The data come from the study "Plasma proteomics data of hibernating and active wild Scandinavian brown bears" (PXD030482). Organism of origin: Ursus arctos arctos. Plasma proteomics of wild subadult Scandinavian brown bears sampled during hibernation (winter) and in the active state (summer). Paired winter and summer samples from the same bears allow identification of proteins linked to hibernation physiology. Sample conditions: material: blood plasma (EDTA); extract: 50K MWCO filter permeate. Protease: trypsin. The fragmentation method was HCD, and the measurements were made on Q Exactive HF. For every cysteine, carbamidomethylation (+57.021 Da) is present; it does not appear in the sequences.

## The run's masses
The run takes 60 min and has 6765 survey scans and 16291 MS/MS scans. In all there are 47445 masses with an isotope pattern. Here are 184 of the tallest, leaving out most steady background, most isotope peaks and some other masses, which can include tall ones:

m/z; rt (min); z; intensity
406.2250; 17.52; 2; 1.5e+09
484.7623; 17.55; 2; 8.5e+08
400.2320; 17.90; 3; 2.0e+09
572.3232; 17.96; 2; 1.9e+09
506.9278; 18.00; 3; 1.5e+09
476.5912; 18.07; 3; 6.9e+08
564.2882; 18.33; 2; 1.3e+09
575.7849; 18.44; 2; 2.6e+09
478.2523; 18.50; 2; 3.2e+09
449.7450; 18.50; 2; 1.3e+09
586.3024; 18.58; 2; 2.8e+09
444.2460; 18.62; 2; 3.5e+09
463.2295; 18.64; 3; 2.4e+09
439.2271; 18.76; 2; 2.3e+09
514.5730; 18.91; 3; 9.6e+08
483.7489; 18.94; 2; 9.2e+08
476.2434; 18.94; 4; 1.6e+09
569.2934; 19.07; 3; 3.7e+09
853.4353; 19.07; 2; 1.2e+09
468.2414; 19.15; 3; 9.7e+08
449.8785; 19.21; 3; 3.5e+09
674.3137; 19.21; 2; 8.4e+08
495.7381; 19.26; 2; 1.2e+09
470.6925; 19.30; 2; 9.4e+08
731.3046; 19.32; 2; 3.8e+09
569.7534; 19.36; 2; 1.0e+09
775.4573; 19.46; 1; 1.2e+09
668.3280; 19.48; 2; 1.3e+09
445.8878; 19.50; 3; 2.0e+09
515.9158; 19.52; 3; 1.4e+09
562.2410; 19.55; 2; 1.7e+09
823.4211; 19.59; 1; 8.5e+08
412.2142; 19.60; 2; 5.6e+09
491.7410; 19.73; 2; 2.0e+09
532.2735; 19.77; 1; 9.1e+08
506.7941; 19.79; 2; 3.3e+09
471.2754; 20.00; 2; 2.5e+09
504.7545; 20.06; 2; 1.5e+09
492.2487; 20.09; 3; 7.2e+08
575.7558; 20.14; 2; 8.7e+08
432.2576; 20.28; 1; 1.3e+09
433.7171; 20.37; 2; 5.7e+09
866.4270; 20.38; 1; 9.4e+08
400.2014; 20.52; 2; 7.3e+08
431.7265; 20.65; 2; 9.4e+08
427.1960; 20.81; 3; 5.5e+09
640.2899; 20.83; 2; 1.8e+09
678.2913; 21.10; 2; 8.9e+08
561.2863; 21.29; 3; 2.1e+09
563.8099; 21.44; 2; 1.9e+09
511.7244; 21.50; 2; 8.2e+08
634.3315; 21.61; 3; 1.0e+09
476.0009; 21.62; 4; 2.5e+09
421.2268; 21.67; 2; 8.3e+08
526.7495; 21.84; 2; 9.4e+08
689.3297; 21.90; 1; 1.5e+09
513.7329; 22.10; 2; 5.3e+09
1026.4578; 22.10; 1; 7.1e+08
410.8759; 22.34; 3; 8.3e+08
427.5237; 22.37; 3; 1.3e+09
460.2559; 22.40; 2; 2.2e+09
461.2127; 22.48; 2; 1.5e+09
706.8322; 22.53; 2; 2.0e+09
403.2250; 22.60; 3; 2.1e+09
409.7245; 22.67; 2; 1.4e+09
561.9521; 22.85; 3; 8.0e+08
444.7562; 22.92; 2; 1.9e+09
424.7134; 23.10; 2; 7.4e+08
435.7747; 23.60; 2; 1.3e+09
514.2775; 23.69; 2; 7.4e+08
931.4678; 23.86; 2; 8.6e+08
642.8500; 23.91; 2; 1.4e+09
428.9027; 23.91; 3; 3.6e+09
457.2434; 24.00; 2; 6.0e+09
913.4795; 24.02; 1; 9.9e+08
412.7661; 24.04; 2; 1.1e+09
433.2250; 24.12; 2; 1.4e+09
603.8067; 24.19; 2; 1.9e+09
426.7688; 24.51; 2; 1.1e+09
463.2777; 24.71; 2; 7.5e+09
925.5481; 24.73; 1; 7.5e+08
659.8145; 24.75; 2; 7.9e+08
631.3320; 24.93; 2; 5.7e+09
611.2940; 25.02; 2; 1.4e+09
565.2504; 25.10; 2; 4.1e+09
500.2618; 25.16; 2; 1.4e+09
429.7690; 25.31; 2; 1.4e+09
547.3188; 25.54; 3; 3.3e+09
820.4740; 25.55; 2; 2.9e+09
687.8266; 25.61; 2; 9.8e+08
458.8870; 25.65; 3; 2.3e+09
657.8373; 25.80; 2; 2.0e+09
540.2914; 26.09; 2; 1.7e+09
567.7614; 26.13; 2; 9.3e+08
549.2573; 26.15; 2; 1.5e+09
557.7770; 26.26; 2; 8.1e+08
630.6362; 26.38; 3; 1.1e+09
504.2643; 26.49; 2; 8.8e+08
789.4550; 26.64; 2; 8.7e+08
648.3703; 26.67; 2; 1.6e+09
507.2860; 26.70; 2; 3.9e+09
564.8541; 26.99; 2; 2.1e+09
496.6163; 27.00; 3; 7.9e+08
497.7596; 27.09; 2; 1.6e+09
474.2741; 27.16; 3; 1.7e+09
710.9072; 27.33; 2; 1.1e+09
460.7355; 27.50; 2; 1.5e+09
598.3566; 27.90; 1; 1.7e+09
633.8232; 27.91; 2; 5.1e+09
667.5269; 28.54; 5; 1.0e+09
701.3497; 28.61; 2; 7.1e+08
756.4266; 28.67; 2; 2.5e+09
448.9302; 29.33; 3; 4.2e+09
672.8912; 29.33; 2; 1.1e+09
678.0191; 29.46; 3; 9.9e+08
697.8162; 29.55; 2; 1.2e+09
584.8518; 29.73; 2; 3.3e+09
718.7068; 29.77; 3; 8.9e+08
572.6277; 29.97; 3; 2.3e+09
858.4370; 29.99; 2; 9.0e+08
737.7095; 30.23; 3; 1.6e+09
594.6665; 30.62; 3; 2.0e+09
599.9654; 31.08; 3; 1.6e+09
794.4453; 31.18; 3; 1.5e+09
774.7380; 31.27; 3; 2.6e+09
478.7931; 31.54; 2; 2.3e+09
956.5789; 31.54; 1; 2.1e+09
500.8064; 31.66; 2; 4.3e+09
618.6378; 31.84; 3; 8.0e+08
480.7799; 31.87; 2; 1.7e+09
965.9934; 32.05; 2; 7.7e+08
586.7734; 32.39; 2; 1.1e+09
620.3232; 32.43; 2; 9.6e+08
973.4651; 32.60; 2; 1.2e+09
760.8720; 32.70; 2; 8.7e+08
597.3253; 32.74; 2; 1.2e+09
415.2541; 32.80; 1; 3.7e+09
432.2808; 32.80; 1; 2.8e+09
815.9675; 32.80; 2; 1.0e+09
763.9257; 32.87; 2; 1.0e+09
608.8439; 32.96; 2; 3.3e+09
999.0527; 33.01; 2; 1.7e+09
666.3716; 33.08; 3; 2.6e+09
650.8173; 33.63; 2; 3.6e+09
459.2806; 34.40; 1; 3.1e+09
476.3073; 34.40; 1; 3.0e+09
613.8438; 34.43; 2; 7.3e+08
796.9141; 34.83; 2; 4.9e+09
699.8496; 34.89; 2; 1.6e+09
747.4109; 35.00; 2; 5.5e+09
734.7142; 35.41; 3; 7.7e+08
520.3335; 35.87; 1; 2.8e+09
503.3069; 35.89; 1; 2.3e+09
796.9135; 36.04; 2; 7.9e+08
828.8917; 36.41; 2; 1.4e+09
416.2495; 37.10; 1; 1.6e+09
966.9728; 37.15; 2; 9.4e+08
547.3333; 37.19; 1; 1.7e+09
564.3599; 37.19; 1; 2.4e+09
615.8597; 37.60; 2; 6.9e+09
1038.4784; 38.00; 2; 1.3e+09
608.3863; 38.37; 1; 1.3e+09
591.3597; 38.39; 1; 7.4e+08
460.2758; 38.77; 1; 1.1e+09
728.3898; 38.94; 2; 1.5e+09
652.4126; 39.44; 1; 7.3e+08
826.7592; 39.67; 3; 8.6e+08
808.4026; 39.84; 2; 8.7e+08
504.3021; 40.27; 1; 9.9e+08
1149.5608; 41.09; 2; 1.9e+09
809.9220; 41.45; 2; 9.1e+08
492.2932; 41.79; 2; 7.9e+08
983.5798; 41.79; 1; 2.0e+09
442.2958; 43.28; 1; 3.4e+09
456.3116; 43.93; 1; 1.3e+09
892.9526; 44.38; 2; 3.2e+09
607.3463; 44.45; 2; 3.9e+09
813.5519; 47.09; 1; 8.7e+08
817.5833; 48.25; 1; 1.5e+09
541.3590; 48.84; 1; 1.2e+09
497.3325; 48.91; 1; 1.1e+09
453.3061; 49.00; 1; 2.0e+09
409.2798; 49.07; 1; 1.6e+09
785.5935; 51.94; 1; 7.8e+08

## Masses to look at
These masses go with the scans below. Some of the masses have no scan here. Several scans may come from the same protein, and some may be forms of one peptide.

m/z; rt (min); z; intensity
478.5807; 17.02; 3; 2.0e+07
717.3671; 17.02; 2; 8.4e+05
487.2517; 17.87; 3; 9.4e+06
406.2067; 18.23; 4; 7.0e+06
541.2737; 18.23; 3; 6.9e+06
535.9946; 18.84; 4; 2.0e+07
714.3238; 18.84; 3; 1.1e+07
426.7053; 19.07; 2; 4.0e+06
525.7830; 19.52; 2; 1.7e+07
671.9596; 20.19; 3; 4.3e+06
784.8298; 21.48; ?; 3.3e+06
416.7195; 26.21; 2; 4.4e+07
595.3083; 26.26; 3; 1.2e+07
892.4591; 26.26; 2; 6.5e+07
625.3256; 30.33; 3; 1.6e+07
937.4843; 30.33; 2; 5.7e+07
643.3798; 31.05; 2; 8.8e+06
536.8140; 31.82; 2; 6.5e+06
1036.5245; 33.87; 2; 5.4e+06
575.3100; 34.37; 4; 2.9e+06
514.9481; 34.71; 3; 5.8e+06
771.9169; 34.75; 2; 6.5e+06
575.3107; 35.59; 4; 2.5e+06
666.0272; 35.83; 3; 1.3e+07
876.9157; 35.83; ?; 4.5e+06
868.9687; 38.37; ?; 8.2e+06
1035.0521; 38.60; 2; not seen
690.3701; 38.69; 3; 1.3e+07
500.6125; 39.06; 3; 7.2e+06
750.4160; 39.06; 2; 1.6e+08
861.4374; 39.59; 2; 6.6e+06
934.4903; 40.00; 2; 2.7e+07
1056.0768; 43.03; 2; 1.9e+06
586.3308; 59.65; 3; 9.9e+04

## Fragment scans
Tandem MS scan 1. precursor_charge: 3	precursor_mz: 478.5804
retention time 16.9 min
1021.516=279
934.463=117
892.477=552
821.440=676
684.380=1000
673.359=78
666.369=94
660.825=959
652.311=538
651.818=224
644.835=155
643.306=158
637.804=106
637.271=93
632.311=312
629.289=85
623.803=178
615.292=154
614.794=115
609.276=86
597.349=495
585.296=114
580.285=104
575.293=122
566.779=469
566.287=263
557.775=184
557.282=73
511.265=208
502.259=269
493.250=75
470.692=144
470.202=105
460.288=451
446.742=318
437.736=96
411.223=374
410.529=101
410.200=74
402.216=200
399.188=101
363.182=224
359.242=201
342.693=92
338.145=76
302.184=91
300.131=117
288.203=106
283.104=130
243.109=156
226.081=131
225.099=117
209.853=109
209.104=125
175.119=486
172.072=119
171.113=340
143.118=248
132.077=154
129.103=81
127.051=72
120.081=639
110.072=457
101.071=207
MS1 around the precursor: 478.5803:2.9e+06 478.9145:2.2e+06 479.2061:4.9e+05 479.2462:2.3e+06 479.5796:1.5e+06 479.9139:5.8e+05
ID: LGNQEAHSHTALR (confidence 0.99)
Source protein: Serpin family F member 2 (SERPINF2, A0A452RKW1, Ursus americanus)
Fragment annotation:
684.380	y6
660.825	y12^2
821.440	y7
892.477	y8
652.311	y12-17^2
597.349	y5
175.119	y1
566.779	y10-17^2
110.072	imm. H
460.288	y4
411.223	y7^2
171.113	b2
446.742	y8^2
632.311	y11^2
1021.516	y9
502.259	y9-18^2
566.287	y10-18^2
143.118	a2
651.818	y12-18^2
511.265	y9^2
101.071	imm. Q
359.242	y3
402.216	y7-18^2
623.803	y11-17^2
243.109	int(NQ)
209.104	int(AH)
575.293	y10^2
172.072	int(GN)
300.131	int(GNQ)
225.099	int(HS)
288.203	y2
437.736	y8-18^2
666.369	y6-18
342.693	y6^2
338.145	int(EAH)

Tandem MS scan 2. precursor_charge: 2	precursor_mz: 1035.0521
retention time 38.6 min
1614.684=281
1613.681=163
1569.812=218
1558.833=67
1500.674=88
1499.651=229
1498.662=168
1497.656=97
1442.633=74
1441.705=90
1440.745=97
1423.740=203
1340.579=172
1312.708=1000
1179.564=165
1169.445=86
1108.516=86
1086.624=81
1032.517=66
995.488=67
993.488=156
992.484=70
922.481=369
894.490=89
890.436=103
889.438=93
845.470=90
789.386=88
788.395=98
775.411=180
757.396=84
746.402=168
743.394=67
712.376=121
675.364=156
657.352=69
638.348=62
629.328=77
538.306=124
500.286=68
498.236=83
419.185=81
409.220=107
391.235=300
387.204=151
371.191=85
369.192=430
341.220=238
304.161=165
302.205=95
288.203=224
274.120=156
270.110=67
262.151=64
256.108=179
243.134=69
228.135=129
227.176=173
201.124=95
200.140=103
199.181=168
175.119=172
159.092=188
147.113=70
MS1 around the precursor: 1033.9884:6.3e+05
ID: WSLLEQPEIQVAHFPFK (confidence 0.99)
Source protein: Serpin family F member 2 (SERPINF2, A0A452RKW1, Ursus americanus)
Fragment annotation:
1312.708	y11
369.192	b3-18
391.235	y3
341.220	int(IQV)
1569.812	y13
1423.740	y12-17
159.092	imm. W
256.108	b2-18
227.176	int(LL)
199.181	int(LL-28)
746.402	y6
675.364	y5
274.120	b2
387.204	b3
228.135	int(QV)
538.306	y4
712.376	y12-17^2
200.140	int(QV-28)
201.124	int(SL)
845.470	y7
371.191	int(LEQ)
757.396	b6
1086.624	y9
629.328	b5
147.113	y1
243.134	int(LE)
500.286	b4

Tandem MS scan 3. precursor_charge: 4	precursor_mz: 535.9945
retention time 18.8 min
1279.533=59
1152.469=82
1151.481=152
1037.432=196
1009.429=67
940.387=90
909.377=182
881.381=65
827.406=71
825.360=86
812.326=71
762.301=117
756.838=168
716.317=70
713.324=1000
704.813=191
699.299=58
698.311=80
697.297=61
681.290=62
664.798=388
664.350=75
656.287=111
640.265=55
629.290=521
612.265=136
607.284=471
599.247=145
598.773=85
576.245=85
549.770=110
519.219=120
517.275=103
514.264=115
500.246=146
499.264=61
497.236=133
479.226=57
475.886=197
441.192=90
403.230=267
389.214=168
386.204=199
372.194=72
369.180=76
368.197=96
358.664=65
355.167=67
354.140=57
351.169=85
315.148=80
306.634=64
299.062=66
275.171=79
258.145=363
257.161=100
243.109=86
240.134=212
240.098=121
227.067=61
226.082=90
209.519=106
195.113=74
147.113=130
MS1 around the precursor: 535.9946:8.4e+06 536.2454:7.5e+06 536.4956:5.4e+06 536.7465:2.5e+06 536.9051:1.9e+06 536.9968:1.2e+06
ID: KEQQDSPDDRDYFQNQK (confidence 0.99)
Source protein: Serpin family F member 2 (SERPINF2, A0A452RKW1, Ursus americanus)
Fragment annotation:
713.324	y11^2
629.290	b5
607.284	y9^2
664.798	y10^2
258.145	b2
240.134	b2-18
386.204	b3
475.886	y11^3
704.813	y11-17^2
756.838	y12^2
389.214	y3
500.246	y4-17
599.247	int(PDDRD)
612.265	b5-17
497.236	b4-17
147.113	y1
762.301	int(PDDRDY)
514.264	b4
656.287	y10-17^2
549.770	y8^2
517.275	y4
257.161	y2-18
368.197	b3-18
243.109	int(QN)
598.773	y9-17^2
315.148	b5^2
698.311	b6-18
275.171	y2
369.180	b3-17
195.113	y3^2
827.406	y6
716.317	b6
358.664	b6^2
306.634	b5-17^2
499.264	y4-18
699.299	b6-17

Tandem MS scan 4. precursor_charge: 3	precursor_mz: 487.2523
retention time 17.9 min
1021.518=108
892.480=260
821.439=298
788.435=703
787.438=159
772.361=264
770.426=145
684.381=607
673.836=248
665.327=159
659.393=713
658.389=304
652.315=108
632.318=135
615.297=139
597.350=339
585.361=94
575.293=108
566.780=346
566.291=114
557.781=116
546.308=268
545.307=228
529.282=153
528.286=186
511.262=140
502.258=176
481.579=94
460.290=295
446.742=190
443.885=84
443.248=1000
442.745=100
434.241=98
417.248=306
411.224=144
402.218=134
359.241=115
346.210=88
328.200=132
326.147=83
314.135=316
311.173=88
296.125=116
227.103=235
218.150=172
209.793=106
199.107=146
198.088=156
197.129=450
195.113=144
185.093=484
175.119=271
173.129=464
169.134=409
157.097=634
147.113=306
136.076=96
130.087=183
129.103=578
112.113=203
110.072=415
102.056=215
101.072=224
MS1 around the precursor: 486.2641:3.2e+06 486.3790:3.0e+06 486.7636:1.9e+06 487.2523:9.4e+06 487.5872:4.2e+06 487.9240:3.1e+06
ID: (+26)-LGNQEAHSHTALR (confidence 0.40)
Source protein: Serpin family F member 2 (SERPINF2, A0A452RKW1, Ursus americanus), if the peptide is right
Fragment annotation:
684.381	y6
197.129	b2
110.072	imm. H
169.134	a2
566.780	y10-17^2
597.350	y5
821.439	y7
460.290	y4
175.119	y1
892.480	y8
101.072	imm. Q
102.056	imm. E
112.113	a1
446.742	y8^2
502.258	y9-18^2
411.224	y7^2
511.262	y9^2
632.318	y11^2
402.218	y7-18^2
359.241	y3
566.291	y10-18^2
1021.518	y9
575.293	y10^2
652.315	y12-17^2
481.579	precursor-17^3
311.173	b3
326.147	int(SHT)

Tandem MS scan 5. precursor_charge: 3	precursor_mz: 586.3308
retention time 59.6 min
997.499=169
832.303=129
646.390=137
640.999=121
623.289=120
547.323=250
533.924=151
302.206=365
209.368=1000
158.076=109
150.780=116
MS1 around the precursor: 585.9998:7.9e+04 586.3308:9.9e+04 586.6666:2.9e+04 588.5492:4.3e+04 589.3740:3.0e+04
ID: LHLNYQLDLVATLSR as its M+1 isotope (confidence 0.60)
Source protein: Serpin family F member 2 (SERPINF2, A0A452RKW1, Ursus americanus), if the peptide is right
Fragment annotation:
547.323	y5
997.499	b8
646.390	y6

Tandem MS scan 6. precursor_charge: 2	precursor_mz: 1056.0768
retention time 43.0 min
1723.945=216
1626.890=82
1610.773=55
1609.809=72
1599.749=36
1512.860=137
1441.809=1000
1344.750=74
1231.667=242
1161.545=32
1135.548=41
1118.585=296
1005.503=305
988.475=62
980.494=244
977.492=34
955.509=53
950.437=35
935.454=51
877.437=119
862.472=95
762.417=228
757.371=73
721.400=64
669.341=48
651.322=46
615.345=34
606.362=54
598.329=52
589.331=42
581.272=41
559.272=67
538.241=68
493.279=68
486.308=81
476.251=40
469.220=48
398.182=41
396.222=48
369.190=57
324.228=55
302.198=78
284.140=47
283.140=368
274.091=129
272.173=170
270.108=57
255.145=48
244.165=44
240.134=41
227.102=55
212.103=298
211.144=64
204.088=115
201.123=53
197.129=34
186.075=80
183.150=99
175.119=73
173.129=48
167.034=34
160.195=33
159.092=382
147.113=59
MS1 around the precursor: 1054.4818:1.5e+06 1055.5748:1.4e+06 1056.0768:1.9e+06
ID: ISWPNAPILIQDFETLPR as its M+1 isotope (confidence 0.99)
Source protein: von Willebrand factor (VWF, A0A452SAP8, Ursus americanus)
Fragment annotation:
1441.809	y12
159.092	imm. W
283.140	int(PNA)
1005.503	y8
212.103	int(PN)
1118.585	y9
1231.667	y10
762.417	y6
1723.945	y15
272.173	y2
1512.860	y13
877.437	y7
183.150	int(PI-28)
862.472	y15^2
1626.890	y14
486.308	y4
1344.750	y11
175.119	y1
493.279	int(PNAPI)
721.400	y12^2
211.144	int(PI)
988.475	y8-17
369.190	b3-18
324.228	int(PIL)
606.362	int(PNAPIL)
201.123	b2
955.509	y16^2
598.329	y5-17
469.220	int(WPNA)
173.129	a2
669.341	b6
255.145	y2-17
396.222	int(NAPI)
284.140	int(WP)
651.322	b6-18
398.182	int(WPN)
581.272	b5-17
615.345	y5

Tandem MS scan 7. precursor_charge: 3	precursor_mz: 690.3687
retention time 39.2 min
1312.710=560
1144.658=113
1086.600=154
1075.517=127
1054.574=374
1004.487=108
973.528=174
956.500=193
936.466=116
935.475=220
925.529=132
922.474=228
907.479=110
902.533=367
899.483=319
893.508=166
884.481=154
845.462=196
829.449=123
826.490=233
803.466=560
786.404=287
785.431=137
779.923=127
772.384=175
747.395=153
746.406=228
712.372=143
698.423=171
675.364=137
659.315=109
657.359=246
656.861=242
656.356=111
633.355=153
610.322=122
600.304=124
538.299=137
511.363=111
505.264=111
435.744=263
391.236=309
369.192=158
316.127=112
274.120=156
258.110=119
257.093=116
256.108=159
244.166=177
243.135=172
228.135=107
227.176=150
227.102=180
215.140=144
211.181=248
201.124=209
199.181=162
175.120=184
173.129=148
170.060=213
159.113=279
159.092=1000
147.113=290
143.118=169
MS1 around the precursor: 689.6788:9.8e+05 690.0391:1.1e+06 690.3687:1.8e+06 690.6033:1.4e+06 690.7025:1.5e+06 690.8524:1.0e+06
Same neutral mass as scan 2, in a different charge state. Recurring here: that scan's y1, y3, y4, y5, y6, y7, y9 and y11.
ID: WSLLEQPEIQVAHFPFK (confidence 0.99)
Source protein: Serpin family F member 2 (SERPINF2, A0A452RKW1, Ursus americanus)
Fragment annotation:
159.092	imm. W
1312.710	y11
391.236	y3
147.113	y1
657.359	y11^2 13C
656.861	y11^2
746.406	y6
845.462	y7
956.500	y8-17
973.528	y8
256.108	b2-18
369.192	b3-18
274.120	b2
1086.600	y9
712.372	y12-17^2
538.299	y4
675.364	y5

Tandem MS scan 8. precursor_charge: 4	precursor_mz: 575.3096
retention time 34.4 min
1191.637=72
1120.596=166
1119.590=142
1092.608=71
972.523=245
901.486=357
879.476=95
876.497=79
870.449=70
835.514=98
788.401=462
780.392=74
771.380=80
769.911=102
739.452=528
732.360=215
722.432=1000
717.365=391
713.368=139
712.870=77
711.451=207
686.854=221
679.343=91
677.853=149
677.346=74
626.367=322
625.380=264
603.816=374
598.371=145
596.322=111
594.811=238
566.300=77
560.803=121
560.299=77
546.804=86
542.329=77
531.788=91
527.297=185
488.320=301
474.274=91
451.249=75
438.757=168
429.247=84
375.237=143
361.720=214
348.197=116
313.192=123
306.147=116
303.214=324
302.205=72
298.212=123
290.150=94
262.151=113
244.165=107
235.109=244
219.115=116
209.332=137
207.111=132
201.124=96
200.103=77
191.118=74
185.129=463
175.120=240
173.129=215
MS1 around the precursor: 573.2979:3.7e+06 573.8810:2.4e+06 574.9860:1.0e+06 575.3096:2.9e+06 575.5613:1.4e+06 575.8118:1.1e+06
ID: RLEQVLHADSGPCLPHLLSR (confidence 0.98)
Source protein: Serpin family F member 2 (SERPINF2, A0A452RKW1, Ursus americanus)
Fragment annotation:
722.432	y6
739.452	b6
603.816	b11^2
626.367	b5
488.320	y4
625.380	y5
175.120	y1
594.811	b11-18^2
173.129	int(LS-28)
732.360	b13^2
361.720	y6^2
711.451	a6
527.297	b4
438.757	b7^2
598.371	a5
375.237	y3
313.192	y5^2
262.151	y2
835.514	y7
201.124	int(LS)
531.788	b9^2
474.274	b8^2
546.804	y9^2
771.380	y14-18^2
876.497	b7
566.300	b10-18^2
191.118	b3-18^2
780.392	y14^2
1092.608	y9
Likely co-fragmented peptide: ALLAYAFALAGNQDKR (3+, m/z 574.65): b2 185.129, b3 298.212, y2 303.214, y6 717.365, y7 788.401, y8 901.486, y9 972.523, y10 1119.590

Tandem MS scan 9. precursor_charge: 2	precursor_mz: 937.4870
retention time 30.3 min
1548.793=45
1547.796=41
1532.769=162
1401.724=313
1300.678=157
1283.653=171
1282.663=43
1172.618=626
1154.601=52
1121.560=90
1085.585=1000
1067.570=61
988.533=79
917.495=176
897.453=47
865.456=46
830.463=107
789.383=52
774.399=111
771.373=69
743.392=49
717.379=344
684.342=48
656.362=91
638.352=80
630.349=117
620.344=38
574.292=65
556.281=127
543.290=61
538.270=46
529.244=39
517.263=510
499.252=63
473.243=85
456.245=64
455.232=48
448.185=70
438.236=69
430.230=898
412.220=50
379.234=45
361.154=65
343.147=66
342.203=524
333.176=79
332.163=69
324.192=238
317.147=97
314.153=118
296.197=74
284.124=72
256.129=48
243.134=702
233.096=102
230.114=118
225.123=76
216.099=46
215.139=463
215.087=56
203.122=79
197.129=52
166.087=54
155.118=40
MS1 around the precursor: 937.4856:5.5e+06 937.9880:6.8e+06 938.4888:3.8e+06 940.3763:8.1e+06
ID: EIVMTQSPASLSLSPGEK (confidence 0.99)
Source protein: Ig-like domain-containing protein (A0A452TS96, Ursus maritimus)
Fragment annotation:
1085.585	y11
430.230	y4
243.134	b2
1172.618	y12
342.203	b3
517.263	y5
215.139	a2
717.379	y7
1401.724	y14
324.192	b3-18
917.495	y9
1283.653	y13-17
1532.769	y15
1300.678	y13
556.281	b5-18
230.114	int(TQ)
314.153	int(VMT-18)
630.349	y6
830.463	y8
233.096	int(MT)
317.147	int(TQS)
473.243	b4
988.533	y10
333.176	y3
225.123	b2-18
284.124	int(PGE)
448.185	int(MTQS)
332.163	int(VMT)
771.373	b7-18
343.147	int(MTQ-18)
574.292	b5
361.154	int(MTQ)
456.245	int(PASLS)
499.252	y5-18
1067.570	y11-18
215.087	int(MT-18)
789.383	b7
1154.601	y12-18
412.220	y4-18
256.129	int(SPA)
455.232	b4-18
684.342	b6-18
216.099	int(QS)
1282.663	y13-18

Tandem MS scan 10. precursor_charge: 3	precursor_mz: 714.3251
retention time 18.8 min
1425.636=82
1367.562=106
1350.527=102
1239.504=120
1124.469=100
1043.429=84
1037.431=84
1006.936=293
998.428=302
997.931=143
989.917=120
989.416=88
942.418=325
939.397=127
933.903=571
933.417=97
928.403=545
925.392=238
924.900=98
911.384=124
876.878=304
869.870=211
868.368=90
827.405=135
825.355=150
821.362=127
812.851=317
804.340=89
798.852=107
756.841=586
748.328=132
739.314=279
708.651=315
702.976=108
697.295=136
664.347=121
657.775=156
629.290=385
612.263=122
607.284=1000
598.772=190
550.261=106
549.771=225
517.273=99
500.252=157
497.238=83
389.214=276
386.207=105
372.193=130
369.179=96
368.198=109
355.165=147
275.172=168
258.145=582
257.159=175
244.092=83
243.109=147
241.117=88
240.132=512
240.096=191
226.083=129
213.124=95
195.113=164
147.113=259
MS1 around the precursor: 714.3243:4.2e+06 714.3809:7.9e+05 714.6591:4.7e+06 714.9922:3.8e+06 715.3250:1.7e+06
The same neutral mass as scan 3, at another charge and at about the same time. Recurring here: scan 3's y2, y3, y3^2, y4, y6, y8^2, y9^2 and y12^2.
ID: KEQQDSPDDRDYFQNQK (confidence 0.99)
Source protein: Serpin family F member 2 (SERPINF2, A0A452RKW1, Ursus americanus)
Fragment annotation:
607.284	y9^2
756.841	y12^2
258.145	b2
933.903	b15^2
928.403	b8
240.132	b2-18
629.290	b5
812.851	b13^2
708.651	precursor-17^3
876.878	b14^2
998.428	y16-17^2
1006.936	y16^2
739.314	b12^2
389.214	y3
147.113	y1
549.771	y8^2
869.870	y14-17^2
598.772	y9-17^2
275.172	y2
195.113	y3^2
500.252	y4-17
243.109	int(QN)
997.931	b16^2
827.405	y6
748.328	y12-17^2
911.384	b8-17
612.263	b5-17
664.347	y5
989.917	b16-17^2 13C
386.207	b3
517.273	y4
924.900	b15-18^2
933.417	y15-18^2
369.179	b3-17
868.368	b14-17^2
804.340	b13-17^2
989.416	b16-17^2
241.117	b2-17
1043.429	b9
244.092	int(QD)
497.238	b4-17
1425.636	y11

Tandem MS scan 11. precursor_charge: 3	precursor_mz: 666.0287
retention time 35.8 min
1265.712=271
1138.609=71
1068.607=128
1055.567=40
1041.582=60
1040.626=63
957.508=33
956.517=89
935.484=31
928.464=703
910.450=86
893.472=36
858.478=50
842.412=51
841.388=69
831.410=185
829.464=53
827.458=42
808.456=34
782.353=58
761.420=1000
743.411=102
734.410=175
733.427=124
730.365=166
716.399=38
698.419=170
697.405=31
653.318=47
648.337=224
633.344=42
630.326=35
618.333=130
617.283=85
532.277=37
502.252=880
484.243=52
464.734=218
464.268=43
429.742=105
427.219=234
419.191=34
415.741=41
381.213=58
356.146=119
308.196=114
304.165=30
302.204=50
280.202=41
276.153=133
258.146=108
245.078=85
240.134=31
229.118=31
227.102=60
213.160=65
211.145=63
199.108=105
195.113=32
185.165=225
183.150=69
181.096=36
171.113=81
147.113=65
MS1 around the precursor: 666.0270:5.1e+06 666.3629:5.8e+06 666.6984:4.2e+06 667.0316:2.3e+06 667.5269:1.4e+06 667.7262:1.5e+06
ID: KTDVGFLPPLPTLDPEEK (confidence 0.99)
Source protein: Afamin (AFM, A0A452RML3, Ursus americanus)
Fragment annotation:
761.420	b7
502.252	y4
928.464	y8
427.219	b4-17
648.337	b6
464.734	y8^2
831.410	y7
730.365	y6
276.153	y2
618.333	y11^2
1068.607	b10
733.427	a7
356.146	int(PEE)
308.196	int(LPP)
258.146	y2-18
199.108	int(PT)
429.742	b8^2
743.411	b7-18
910.450	y8-18
617.283	y5
171.113	int(PT-28)
1138.609	y10
183.150	int(LP-28)
147.113	y1
211.145	int(LP)
227.102	int(PE)
381.213	b7^2
484.243	b5-17
858.478	b8
653.318	int(PTLDPE)
181.096	int(PT-18)
630.326	b6-18
419.191	int(DVGF)
195.113	int(PP)
229.118	int(LD)
304.165	int(VGF)

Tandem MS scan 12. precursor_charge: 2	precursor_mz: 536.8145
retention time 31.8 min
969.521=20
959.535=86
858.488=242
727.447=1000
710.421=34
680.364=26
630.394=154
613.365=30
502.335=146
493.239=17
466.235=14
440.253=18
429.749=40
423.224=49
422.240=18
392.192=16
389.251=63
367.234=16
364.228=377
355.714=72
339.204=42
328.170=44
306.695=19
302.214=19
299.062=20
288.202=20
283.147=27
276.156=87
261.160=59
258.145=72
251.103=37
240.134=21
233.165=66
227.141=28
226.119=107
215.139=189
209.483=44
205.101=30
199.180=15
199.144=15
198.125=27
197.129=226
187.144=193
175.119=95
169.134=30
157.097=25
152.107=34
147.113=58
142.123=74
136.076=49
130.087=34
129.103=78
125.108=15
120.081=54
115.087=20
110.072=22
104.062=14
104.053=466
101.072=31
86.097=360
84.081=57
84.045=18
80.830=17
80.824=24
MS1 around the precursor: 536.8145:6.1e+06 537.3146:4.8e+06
ID: LTMPQLTLR (confidence 0.99)
Source protein: Angiotensinogen (AGT, A0A384BZZ9, Ursus maritimus)
Fragment annotation:
727.447	y6
104.053	imm. M
364.228	y6^2
86.097	imm. L/I
858.488	y7
197.129	b2-18
187.144	a2
215.139	b2
630.394	y5
502.335	y4
226.119	int(PQ)
175.119	y1
959.535	y8
355.714	y6-17^2
389.251	y3
328.170	b3-18
339.204	int(PQL)
429.749	y7^2
710.421	y6-17
101.072	imm. Q
613.365	y5-17
198.125	int(PQ-28)
288.202	y2
306.695	y5-18^2
84.045	imm. Q-17
440.253	int(PQLT)

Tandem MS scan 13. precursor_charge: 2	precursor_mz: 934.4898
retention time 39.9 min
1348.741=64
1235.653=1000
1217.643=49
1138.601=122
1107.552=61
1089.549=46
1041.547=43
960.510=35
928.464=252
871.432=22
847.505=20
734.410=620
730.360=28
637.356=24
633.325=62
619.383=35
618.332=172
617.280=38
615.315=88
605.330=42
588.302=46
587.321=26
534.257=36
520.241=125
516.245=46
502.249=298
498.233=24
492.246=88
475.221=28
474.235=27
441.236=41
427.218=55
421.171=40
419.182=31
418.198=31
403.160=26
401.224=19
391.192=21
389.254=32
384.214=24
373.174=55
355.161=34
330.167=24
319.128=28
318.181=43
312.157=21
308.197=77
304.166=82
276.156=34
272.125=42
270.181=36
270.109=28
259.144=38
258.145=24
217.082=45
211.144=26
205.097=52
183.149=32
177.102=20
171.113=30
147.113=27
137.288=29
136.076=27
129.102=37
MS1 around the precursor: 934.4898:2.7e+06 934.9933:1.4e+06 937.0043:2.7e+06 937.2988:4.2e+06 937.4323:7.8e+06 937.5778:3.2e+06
Compared with scan 11, this peptide measures about 128.10 Da lighter. Shared peaks include that scan's y1, y2, y4, y5, y6, y8 and y11^2. Shifted by that mass: that scan's b6 to 520.241 (b5 here), b7 to 633.325 (b6 here).
ID: TDVGFLPPLPTLDPEEK (confidence 0.99)
Source protein: Afamin (AFM, A0A452RML3, Ursus americanus)
Fragment annotation:
1235.653	y11
502.249	y4
928.464	y8
618.332	y11^2
520.241	b5
1138.601	b11
615.315	b6-18
492.246	a5
304.166	int(VGF)
308.197	int(LPP)
1348.741	y12
633.325	b6
427.218	int(PTLD)
373.174	b4
205.097	int(GF)
1217.643	y11-18
217.082	b2
318.181	int(GFL)
1041.547	y9
272.125	int(DVG)
605.330	a6
617.280	y5
129.102	y1-18
619.383	int(PPLPTL)
276.156	y2
355.161	b4-18
183.149	int(LP-28)
730.360	y6
147.113	y1
211.144	int(LP)
330.167	int(TLD)
258.145	y2-18
637.356	int(PLPTLD)
312.157	int(TLD-18)
177.102	int(GF-28)

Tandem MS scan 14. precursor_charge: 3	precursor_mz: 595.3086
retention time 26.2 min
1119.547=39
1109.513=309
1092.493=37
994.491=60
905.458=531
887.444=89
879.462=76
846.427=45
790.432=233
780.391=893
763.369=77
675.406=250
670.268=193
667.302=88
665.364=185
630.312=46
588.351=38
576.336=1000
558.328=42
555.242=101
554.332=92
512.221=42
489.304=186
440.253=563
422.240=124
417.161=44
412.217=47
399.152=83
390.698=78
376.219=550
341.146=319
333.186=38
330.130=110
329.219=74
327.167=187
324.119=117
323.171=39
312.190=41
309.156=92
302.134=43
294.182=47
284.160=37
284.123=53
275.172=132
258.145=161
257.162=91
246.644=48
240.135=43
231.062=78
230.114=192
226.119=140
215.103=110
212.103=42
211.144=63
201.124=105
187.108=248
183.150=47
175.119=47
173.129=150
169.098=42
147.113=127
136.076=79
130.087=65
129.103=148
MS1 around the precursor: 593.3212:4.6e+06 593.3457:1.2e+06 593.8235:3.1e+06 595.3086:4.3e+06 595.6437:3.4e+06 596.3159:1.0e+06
ID: LPTQPQDVDDVSITQK (confidence 0.95)
Source protein: Afamin (AFM, A0A452RML3, Ursus americanus)
Fragment annotation:
576.336	y5
780.391	b7
440.253	b4
376.219	y3
905.458	y8
341.146	int(PQD)
1109.513	b10
675.406	y6
187.108	int(VS)
790.432	y7
670.268	int(PQDVDD)
230.114	int(TQ)
327.167	int(PTQ)
489.304	y4
665.364	b6
258.145	y2-17
173.129	int(SI-28)
129.103	y1-18
226.119	int(QP)
275.172	y2
147.113	y1
422.240	b4-18
330.130	int(DVD)
215.103	int(DV)
201.124	int(SI)
555.242	int(PQDVD)
309.156	int(PTQ-18)
257.162	y2-18
887.444	y8-18
667.302	int(PTQPQD)
231.062	int(DD)
763.369	b7-17
879.462	b8
130.087	y1-17
211.144	b2
994.491	b9
284.123	int(DVS-18)
183.150	a2
294.182	b3-18
417.161	int(DDVS)
302.134	int(DVS)
558.328	y5-18
169.098	int(VS-18)
212.103	int(TQ-18)
312.190	b3
1119.547	y10
1092.493	b10-17

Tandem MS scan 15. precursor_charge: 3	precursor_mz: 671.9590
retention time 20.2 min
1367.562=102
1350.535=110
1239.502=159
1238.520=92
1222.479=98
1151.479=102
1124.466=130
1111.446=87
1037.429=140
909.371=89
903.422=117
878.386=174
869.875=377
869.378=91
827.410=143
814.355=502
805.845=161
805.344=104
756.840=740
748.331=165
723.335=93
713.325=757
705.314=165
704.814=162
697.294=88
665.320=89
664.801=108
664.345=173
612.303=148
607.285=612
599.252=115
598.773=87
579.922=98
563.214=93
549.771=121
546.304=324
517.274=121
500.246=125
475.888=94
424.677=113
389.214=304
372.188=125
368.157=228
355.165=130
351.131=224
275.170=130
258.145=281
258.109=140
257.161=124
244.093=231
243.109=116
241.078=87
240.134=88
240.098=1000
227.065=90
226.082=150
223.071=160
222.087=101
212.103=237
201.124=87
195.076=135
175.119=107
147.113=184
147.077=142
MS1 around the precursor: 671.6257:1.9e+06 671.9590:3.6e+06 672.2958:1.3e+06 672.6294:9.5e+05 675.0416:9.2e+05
ID: EQQDSPDDRDYFQNQK as its M+1 isotope (confidence 0.99)
Source protein: Serpin family F member 2 (SERPINF2, A0A452RKW1, Ursus americanus)
Fragment annotation:
240.098	b2-18
713.325	y11^2
756.840	y12^2
607.285	y9^2
814.355	y13^2
869.875	y14-17^2
389.214	y3
258.145	y2-17
244.093	int(QD)
368.157	b3-18
147.113	y1
878.386	y14^2
664.345	y5
748.331	y12-17^2
705.314	y11-17^2 13C
704.814	y11-17^2
805.845	y13-17^2
827.410	y6
258.109	b2
275.170	y2
372.188	y3-17
500.246	y4-17
257.161	y2-18
517.274	y4
549.771	y8^2
243.109	int(QN)
664.801	y10^2
805.344	y13-18^2
869.378	y14-18^2
598.773	y9-17^2

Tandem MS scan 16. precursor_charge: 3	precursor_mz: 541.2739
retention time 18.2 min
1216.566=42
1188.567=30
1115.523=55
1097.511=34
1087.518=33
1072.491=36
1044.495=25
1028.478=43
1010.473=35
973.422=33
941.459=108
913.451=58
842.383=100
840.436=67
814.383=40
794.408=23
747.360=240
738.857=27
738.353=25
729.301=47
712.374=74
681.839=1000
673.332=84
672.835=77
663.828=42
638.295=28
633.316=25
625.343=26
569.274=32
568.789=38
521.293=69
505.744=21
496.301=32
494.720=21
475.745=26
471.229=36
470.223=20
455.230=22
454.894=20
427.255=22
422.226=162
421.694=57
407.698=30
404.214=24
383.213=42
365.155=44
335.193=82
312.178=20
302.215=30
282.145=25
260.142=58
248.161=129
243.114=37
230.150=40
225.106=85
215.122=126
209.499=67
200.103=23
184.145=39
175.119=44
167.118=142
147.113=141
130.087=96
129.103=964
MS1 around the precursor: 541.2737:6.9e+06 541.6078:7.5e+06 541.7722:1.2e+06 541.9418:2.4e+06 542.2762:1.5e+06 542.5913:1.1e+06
ID: KMPERGECIVSSTK (confidence 0.99)
Source protein: Afamin (AFM, A0A452RML3, Ursus americanus)
Fragment annotation:
681.839	y12^2
129.103	y1-18
747.360	y13^2
422.226	y4
147.113	y1
248.161	y2
130.087	y1-17
673.332	y12-18^2 13C
335.193	y3
672.835	y12-18^2
521.293	y5
260.142	b2
729.301	int(PERGEC)
230.150	y2-18
568.789	y10^2
243.114	b2-17
738.857	b13^2 13C
738.353	b13^2
633.316	y11^2
404.214	y4-18
794.408	y7
455.230	y12^3 13C
494.720	b8^2
454.894	y12^3

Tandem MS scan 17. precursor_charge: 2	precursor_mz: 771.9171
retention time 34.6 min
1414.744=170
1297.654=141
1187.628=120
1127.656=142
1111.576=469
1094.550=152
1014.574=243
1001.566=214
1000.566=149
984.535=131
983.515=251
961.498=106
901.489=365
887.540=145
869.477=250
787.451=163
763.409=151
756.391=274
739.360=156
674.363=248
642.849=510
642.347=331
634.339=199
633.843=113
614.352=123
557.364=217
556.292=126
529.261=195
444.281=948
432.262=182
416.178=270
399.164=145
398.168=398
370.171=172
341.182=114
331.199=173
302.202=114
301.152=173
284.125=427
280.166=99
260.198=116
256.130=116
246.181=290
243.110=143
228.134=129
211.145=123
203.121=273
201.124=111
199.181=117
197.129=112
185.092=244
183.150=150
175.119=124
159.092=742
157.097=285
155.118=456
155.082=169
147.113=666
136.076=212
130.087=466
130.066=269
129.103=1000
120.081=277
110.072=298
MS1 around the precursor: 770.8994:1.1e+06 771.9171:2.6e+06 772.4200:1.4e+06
ID: KGDDLLNINQWVK (confidence 0.99)
Source protein: Serpin family F member 2 (SERPINF2, A0A452RKW1, Ursus americanus)
Fragment annotation:
129.103	y1-18
159.092	imm. W
147.113	y1
1111.576	b10
130.087	y1-17
284.125	b3-17
398.168	b4-18
901.489	y7
642.347	b6
246.181	y2
756.391	b7
416.178	b4
983.515	b9
869.477	b8
674.363	y5
1014.574	y8
529.261	b5
432.262	y3
301.152	b3
1414.744	y12
787.451	y6
739.360	b7-17
1094.550	b10-17
763.409	precursor-17^2
243.110	int(NQ)
1127.656	y9
1297.654	b11
228.134	int(LN)
556.292	b10^2
614.352	a6

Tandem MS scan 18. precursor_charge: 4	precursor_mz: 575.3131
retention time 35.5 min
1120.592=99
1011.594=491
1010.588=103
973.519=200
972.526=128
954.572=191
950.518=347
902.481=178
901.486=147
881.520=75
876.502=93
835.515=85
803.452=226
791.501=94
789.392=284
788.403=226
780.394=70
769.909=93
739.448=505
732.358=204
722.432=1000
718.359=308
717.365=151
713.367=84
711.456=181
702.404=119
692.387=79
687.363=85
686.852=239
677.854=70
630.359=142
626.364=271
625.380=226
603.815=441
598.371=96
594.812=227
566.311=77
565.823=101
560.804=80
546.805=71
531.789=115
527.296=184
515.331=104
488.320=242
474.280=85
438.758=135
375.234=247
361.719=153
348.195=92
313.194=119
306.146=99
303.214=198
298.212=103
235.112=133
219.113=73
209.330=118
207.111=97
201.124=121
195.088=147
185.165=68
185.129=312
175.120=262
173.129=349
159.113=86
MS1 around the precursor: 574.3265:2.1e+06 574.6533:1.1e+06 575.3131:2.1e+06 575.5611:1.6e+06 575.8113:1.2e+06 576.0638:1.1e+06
The same precursor as scan 8. Recurring here: scan 8's y4, y5, y5^2, y6, y6^2, y7, y9^2 and y14^2.
ID: RLEQVLHADSGPCLPHLLSR (confidence 0.90)
Source protein: Serpin family F member 2 (SERPINF2, A0A452RKW1, Ursus americanus)
Fragment annotation:
722.432	y6
739.448	b6
603.815	b11^2
626.364	b5
175.120	y1
375.234	y3
488.320	y4
594.812	b11-18^2
625.380	y5
732.358	b13^2
527.296	b4
711.456	a6
361.719	y6^2
438.758	b7^2
313.194	y5^2
531.789	b9^2
598.371	a5
876.502	b7
474.280	b8^2
835.515	y7
566.311	y10-18^2
546.805	y9^2
780.394	y14^2
Likely co-fragmented peptide: SLFTDLVVEK (2+, m/z 575.82): b2 201.124, b3 348.195, y6 702.404, y7 803.452, y8 950.518

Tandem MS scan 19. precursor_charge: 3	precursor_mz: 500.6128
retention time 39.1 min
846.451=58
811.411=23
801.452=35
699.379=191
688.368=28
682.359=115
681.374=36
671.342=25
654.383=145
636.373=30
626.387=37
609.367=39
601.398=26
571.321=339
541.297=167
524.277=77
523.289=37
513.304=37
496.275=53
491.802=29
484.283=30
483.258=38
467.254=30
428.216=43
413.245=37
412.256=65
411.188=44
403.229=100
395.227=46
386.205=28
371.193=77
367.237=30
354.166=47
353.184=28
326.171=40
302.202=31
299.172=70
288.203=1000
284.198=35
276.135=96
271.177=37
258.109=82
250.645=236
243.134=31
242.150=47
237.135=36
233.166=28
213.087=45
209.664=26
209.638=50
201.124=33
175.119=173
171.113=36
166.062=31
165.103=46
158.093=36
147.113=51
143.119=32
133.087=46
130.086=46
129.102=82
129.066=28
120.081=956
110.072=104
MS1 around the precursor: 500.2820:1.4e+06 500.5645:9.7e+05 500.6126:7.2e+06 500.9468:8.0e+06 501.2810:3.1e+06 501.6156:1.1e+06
ID: LGLQELFQAPDLR (confidence 0.99)
Source protein: Serpin family F member 2 (SERPINF2, A0A452RKW1, Ursus americanus)
Fragment annotation:
288.203	y2
120.081	imm. F
571.321	y5
250.645	y4^2
699.379	y6
175.119	y1
541.297	b5
654.383	b6
682.359	y6-17
403.229	y3
276.135	int(FQ)
258.109	int(QE)
371.193	int(LQE)
524.277	b5-17
299.172	int(GLQ)
412.256	b4
846.451	y7
242.150	int(LQ)
395.227	b4-17
213.087	int(PD)
428.216	int(GLQE)
326.171	int(PDL)
483.258	y4-17
523.289	b5-18
626.387	a6
513.304	a5
271.177	y2-17
681.374	y6-18
171.113	b2
158.093	y1-17
284.198	b3
801.452	b7
143.119	a2
243.134	int(EL)
636.373	b6-18
386.205	y3-17
353.184	int(LQE-18)

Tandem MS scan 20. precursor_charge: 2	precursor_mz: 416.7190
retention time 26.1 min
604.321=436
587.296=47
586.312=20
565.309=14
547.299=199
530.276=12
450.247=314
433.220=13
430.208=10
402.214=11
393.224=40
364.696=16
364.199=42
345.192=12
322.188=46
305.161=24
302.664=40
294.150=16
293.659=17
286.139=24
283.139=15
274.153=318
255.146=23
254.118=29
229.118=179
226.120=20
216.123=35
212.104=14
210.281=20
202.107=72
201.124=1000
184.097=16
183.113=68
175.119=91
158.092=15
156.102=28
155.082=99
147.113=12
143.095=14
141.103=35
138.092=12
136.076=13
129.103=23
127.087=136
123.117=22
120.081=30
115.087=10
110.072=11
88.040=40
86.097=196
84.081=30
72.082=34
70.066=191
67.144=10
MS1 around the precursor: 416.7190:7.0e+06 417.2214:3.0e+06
ID: DLGPGAFR (confidence 0.99)
Source protein: Serpin family F member 2 (SERPINF2, A0A452RKW1, Ursus americanus)
Fragment annotation:
201.124	a2
604.321	y6
274.153	y5^2
450.247	y4
547.299	y5
86.097	imm. L/I
70.066	imm. P
229.118	b2
127.087	int(GP-28)
155.082	int(GP)
175.119	y1
587.296	y6-17
322.188	y2
302.664	y6^2
393.224	y3
88.040	a1
120.081	imm. F
286.139	b3
305.161	y2-17
226.120	int(PGA)
294.150	y6-17^2
283.139	int(GPGA)
158.092	y1-17
212.104	int(GPG)
433.220	y4-17
530.276	y5-17

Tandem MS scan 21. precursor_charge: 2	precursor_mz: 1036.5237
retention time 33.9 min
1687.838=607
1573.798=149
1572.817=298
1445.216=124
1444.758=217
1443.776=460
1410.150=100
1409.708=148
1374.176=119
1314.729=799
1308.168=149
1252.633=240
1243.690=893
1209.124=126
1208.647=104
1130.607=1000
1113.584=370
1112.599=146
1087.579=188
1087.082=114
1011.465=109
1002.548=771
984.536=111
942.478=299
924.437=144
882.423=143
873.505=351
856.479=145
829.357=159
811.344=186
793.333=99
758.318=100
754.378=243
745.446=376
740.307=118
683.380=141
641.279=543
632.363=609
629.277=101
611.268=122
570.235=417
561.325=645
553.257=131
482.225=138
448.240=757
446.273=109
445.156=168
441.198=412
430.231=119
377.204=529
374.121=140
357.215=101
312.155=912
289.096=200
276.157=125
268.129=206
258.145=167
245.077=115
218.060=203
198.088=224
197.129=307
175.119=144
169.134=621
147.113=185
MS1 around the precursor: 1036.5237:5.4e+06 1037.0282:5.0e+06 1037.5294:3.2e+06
ID: TSPVDEEALQEQLALATEK (confidence 0.99)
Source protein: a variant or close relative of Angiotensinogen (AGT, A0A384BZZ9, Ursus maritimus)
Fragment annotation:
1130.607	y10
312.155	int(PVD)
1243.690	y11
1314.729	y12
1002.548	y9
448.240	y4
561.325	y5
169.134	int(PV-28)
632.363	y6
1687.838	y15
641.279	int(PVDEEA)
377.204	y3
1443.776	y13
441.198	int(PVDE)
745.446	y7
1113.584	y10-17
873.505	y8
197.129	int(PV)
942.478	y17^2
1572.817	y14
268.129	b3-18
811.344	b8-18
147.113	y1
445.156	int(DEEA)
258.145	a3
829.357	b8
1112.599	y10-18
856.479	y8-17
924.437	b9-18
374.121	int(DEE)
482.225	b5-18
276.157	y2
611.268	b6-18
430.231	y4-18
740.307	b7-18
245.077	int(DE)
984.536	y9-18
629.277	b6
357.215	int(ALAT)
758.318	b7

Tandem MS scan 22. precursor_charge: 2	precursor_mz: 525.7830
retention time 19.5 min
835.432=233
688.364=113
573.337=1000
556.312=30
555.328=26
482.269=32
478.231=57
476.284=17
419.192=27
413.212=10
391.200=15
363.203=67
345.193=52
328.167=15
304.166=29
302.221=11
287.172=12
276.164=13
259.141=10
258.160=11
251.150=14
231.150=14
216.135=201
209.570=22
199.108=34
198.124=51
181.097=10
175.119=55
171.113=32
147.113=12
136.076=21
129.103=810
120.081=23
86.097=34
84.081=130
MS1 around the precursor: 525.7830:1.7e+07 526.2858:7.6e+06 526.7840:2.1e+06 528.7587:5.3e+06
ID: SKFDPSLTR (confidence 0.99)
Source protein: Serpin family F member 2 (SERPINF2, A0A452RKW1, Ursus americanus)
Fragment annotation:
573.337	y5
835.432	y7
216.135	b2
84.081	imm. K-17
688.364	y6
363.203	b3
478.231	b4
175.119	y1
345.193	b3-18
198.124	b2-18
86.097	imm. L/I
199.108	b2-17
482.269	y8^2
556.312	y5-17
555.328	y5-18
120.081	imm. F
476.284	y4
391.200	int(KFD)
276.164	y2
287.172	y5^2
259.141	y2-17

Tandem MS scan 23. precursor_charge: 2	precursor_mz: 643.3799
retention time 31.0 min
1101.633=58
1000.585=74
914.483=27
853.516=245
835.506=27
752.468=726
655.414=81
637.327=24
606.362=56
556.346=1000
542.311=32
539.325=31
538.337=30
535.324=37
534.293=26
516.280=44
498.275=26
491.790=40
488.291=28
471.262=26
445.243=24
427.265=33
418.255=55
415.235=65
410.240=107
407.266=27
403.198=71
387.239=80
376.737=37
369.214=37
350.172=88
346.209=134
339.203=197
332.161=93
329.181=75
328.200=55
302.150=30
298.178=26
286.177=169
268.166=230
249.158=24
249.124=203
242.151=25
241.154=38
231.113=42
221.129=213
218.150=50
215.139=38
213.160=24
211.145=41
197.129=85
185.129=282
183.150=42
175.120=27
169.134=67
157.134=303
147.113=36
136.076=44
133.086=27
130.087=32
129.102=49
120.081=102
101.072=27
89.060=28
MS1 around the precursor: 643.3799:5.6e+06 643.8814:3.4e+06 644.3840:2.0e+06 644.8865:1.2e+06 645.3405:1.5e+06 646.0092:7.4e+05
ID: ALTFTPVPIQAK (confidence 0.99)
Source protein: Angiotensinogen (AGT, A0A384BZZ9, Ursus maritimus)
Fragment annotation:
556.346	y5
752.468	y7
157.134	a2
185.129	b2
853.516	y8
268.166	b3-18
221.129	int(TF-28)
249.124	int(TF)
339.203	int(PIQ)
286.177	b3
346.209	y3
410.240	int(PIQA)
120.081	imm. F
332.161	int(TFT-18)
350.172	int(TFT)
197.129	int(PV)
655.414	y6
329.181	y3-17
1000.585	y9
169.134	int(PV-28)
415.235	b4-18
1101.633	y10
606.362	int(PVPIQA)
418.255	y8-18^2
328.200	y3-18
218.150	y2
129.102	y1-18
516.280	b5-18
231.113	int(TF-18)
183.150	int(PI-28)
211.145	int(PI)
491.790	y9-18^2
215.139	int(LT)
376.737	y7^2
535.324	int(PVPIQ)
147.113	y1
427.265	y8^2
542.311	y10-18^2
130.087	y1-17
539.325	y5-17
407.266	int(PVPI)
835.506	y8-18
101.072	imm. Q
534.293	b5
298.178	int(TPV)
242.151	int(IQ)
445.243	int(FTPV)

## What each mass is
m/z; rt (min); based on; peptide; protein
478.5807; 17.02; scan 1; LGNQEAHSHTALR; SERPINF2
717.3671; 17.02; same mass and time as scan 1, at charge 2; LGNQEAHSHTALR; SERPINF2
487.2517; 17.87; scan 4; (+26)-LGNQEAHSHTALR (only a guess); SERPINF2, if the peptide is right
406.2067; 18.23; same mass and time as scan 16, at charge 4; KMPERGECIVSSTK; AFM
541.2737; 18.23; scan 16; KMPERGECIVSSTK; AFM
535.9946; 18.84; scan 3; KEQQDSPDDRDYFQNQK; SERPINF2
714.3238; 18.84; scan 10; KEQQDSPDDRDYFQNQK; SERPINF2
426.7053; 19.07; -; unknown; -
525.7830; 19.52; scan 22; SKFDPSLTR; SERPINF2
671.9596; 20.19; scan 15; EQQDSPDDRDYFQNQK as its M+1 isotope; SERPINF2
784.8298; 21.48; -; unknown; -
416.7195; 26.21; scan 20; DLGPGAFR; SERPINF2
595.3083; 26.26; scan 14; LPTQPQDVDDVSITQK; AFM
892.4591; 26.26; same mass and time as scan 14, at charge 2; LPTQPQDVDDVSITQK; AFM
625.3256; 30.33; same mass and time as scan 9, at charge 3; EIVMTQSPASLSLSPGEK; Ig-like domain-containing protein (A0A452TS96)
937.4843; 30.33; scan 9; EIVMTQSPASLSLSPGEK; Ig-like domain-containing protein (A0A452TS96)
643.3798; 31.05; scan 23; ALTFTPVPIQAK; AGT
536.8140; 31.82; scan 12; LTMPQLTLR; AGT
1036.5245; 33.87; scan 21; TSPVDEEALQEQLALATEK; a variant or close relative of AGT
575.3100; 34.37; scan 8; RLEQVLHADSGPCLPHLLSR; SERPINF2
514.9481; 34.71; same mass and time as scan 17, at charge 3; KGDDLLNINQWVK; SERPINF2
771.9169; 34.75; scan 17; KGDDLLNINQWVK; SERPINF2
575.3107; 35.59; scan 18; RLEQVLHADSGPCLPHLLSR; SERPINF2
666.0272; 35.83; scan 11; KTDVGFLPPLPTLDPEEK; AFM
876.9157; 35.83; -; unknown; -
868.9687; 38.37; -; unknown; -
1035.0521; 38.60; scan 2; WSLLEQPEIQVAHFPFK; SERPINF2
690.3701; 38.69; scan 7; WSLLEQPEIQVAHFPFK; SERPINF2
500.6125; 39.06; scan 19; LGLQELFQAPDLR; SERPINF2
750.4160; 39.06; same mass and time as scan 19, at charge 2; LGLQELFQAPDLR; SERPINF2
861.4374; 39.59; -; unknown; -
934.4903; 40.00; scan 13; TDVGFLPPLPTLDPEEK; AFM
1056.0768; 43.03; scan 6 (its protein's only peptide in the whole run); ISWPNAPILIQDFETLPR as its M+1 isotope; VWF (rests on one peptide)
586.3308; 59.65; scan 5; LHLNYQLDLVATLSR as its M+1 isotope (uncertain); SERPINF2, if the peptide is right

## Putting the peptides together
- Scans 1, 2, 3, 7, 8, 10, 15, 17, 18, 19, 20 and 22: 9 peptides of Serpin family F member 2 (SERPINF2, A0A452RKW1, Ursus americanus). These scans cover residues 52-64, 131-150, 154-161, 197-209, 243-251, 277-293, 354-366 and 445-461 of its 491 residues. Scans 4 and 5 may belong here too.
- Scans 11, 13, 14 and 16: 4 peptides of Afamin (AFM, A0A452RML3, Ursus americanus). These scans cover residues 22-37, 130-147 and 306-319 of its 604 residues.
- Scans 12, 21 and 23: 3 peptides of Angiotensinogen (AGT, A0A384BZZ9, Ursus maritimus) or of its close relatives.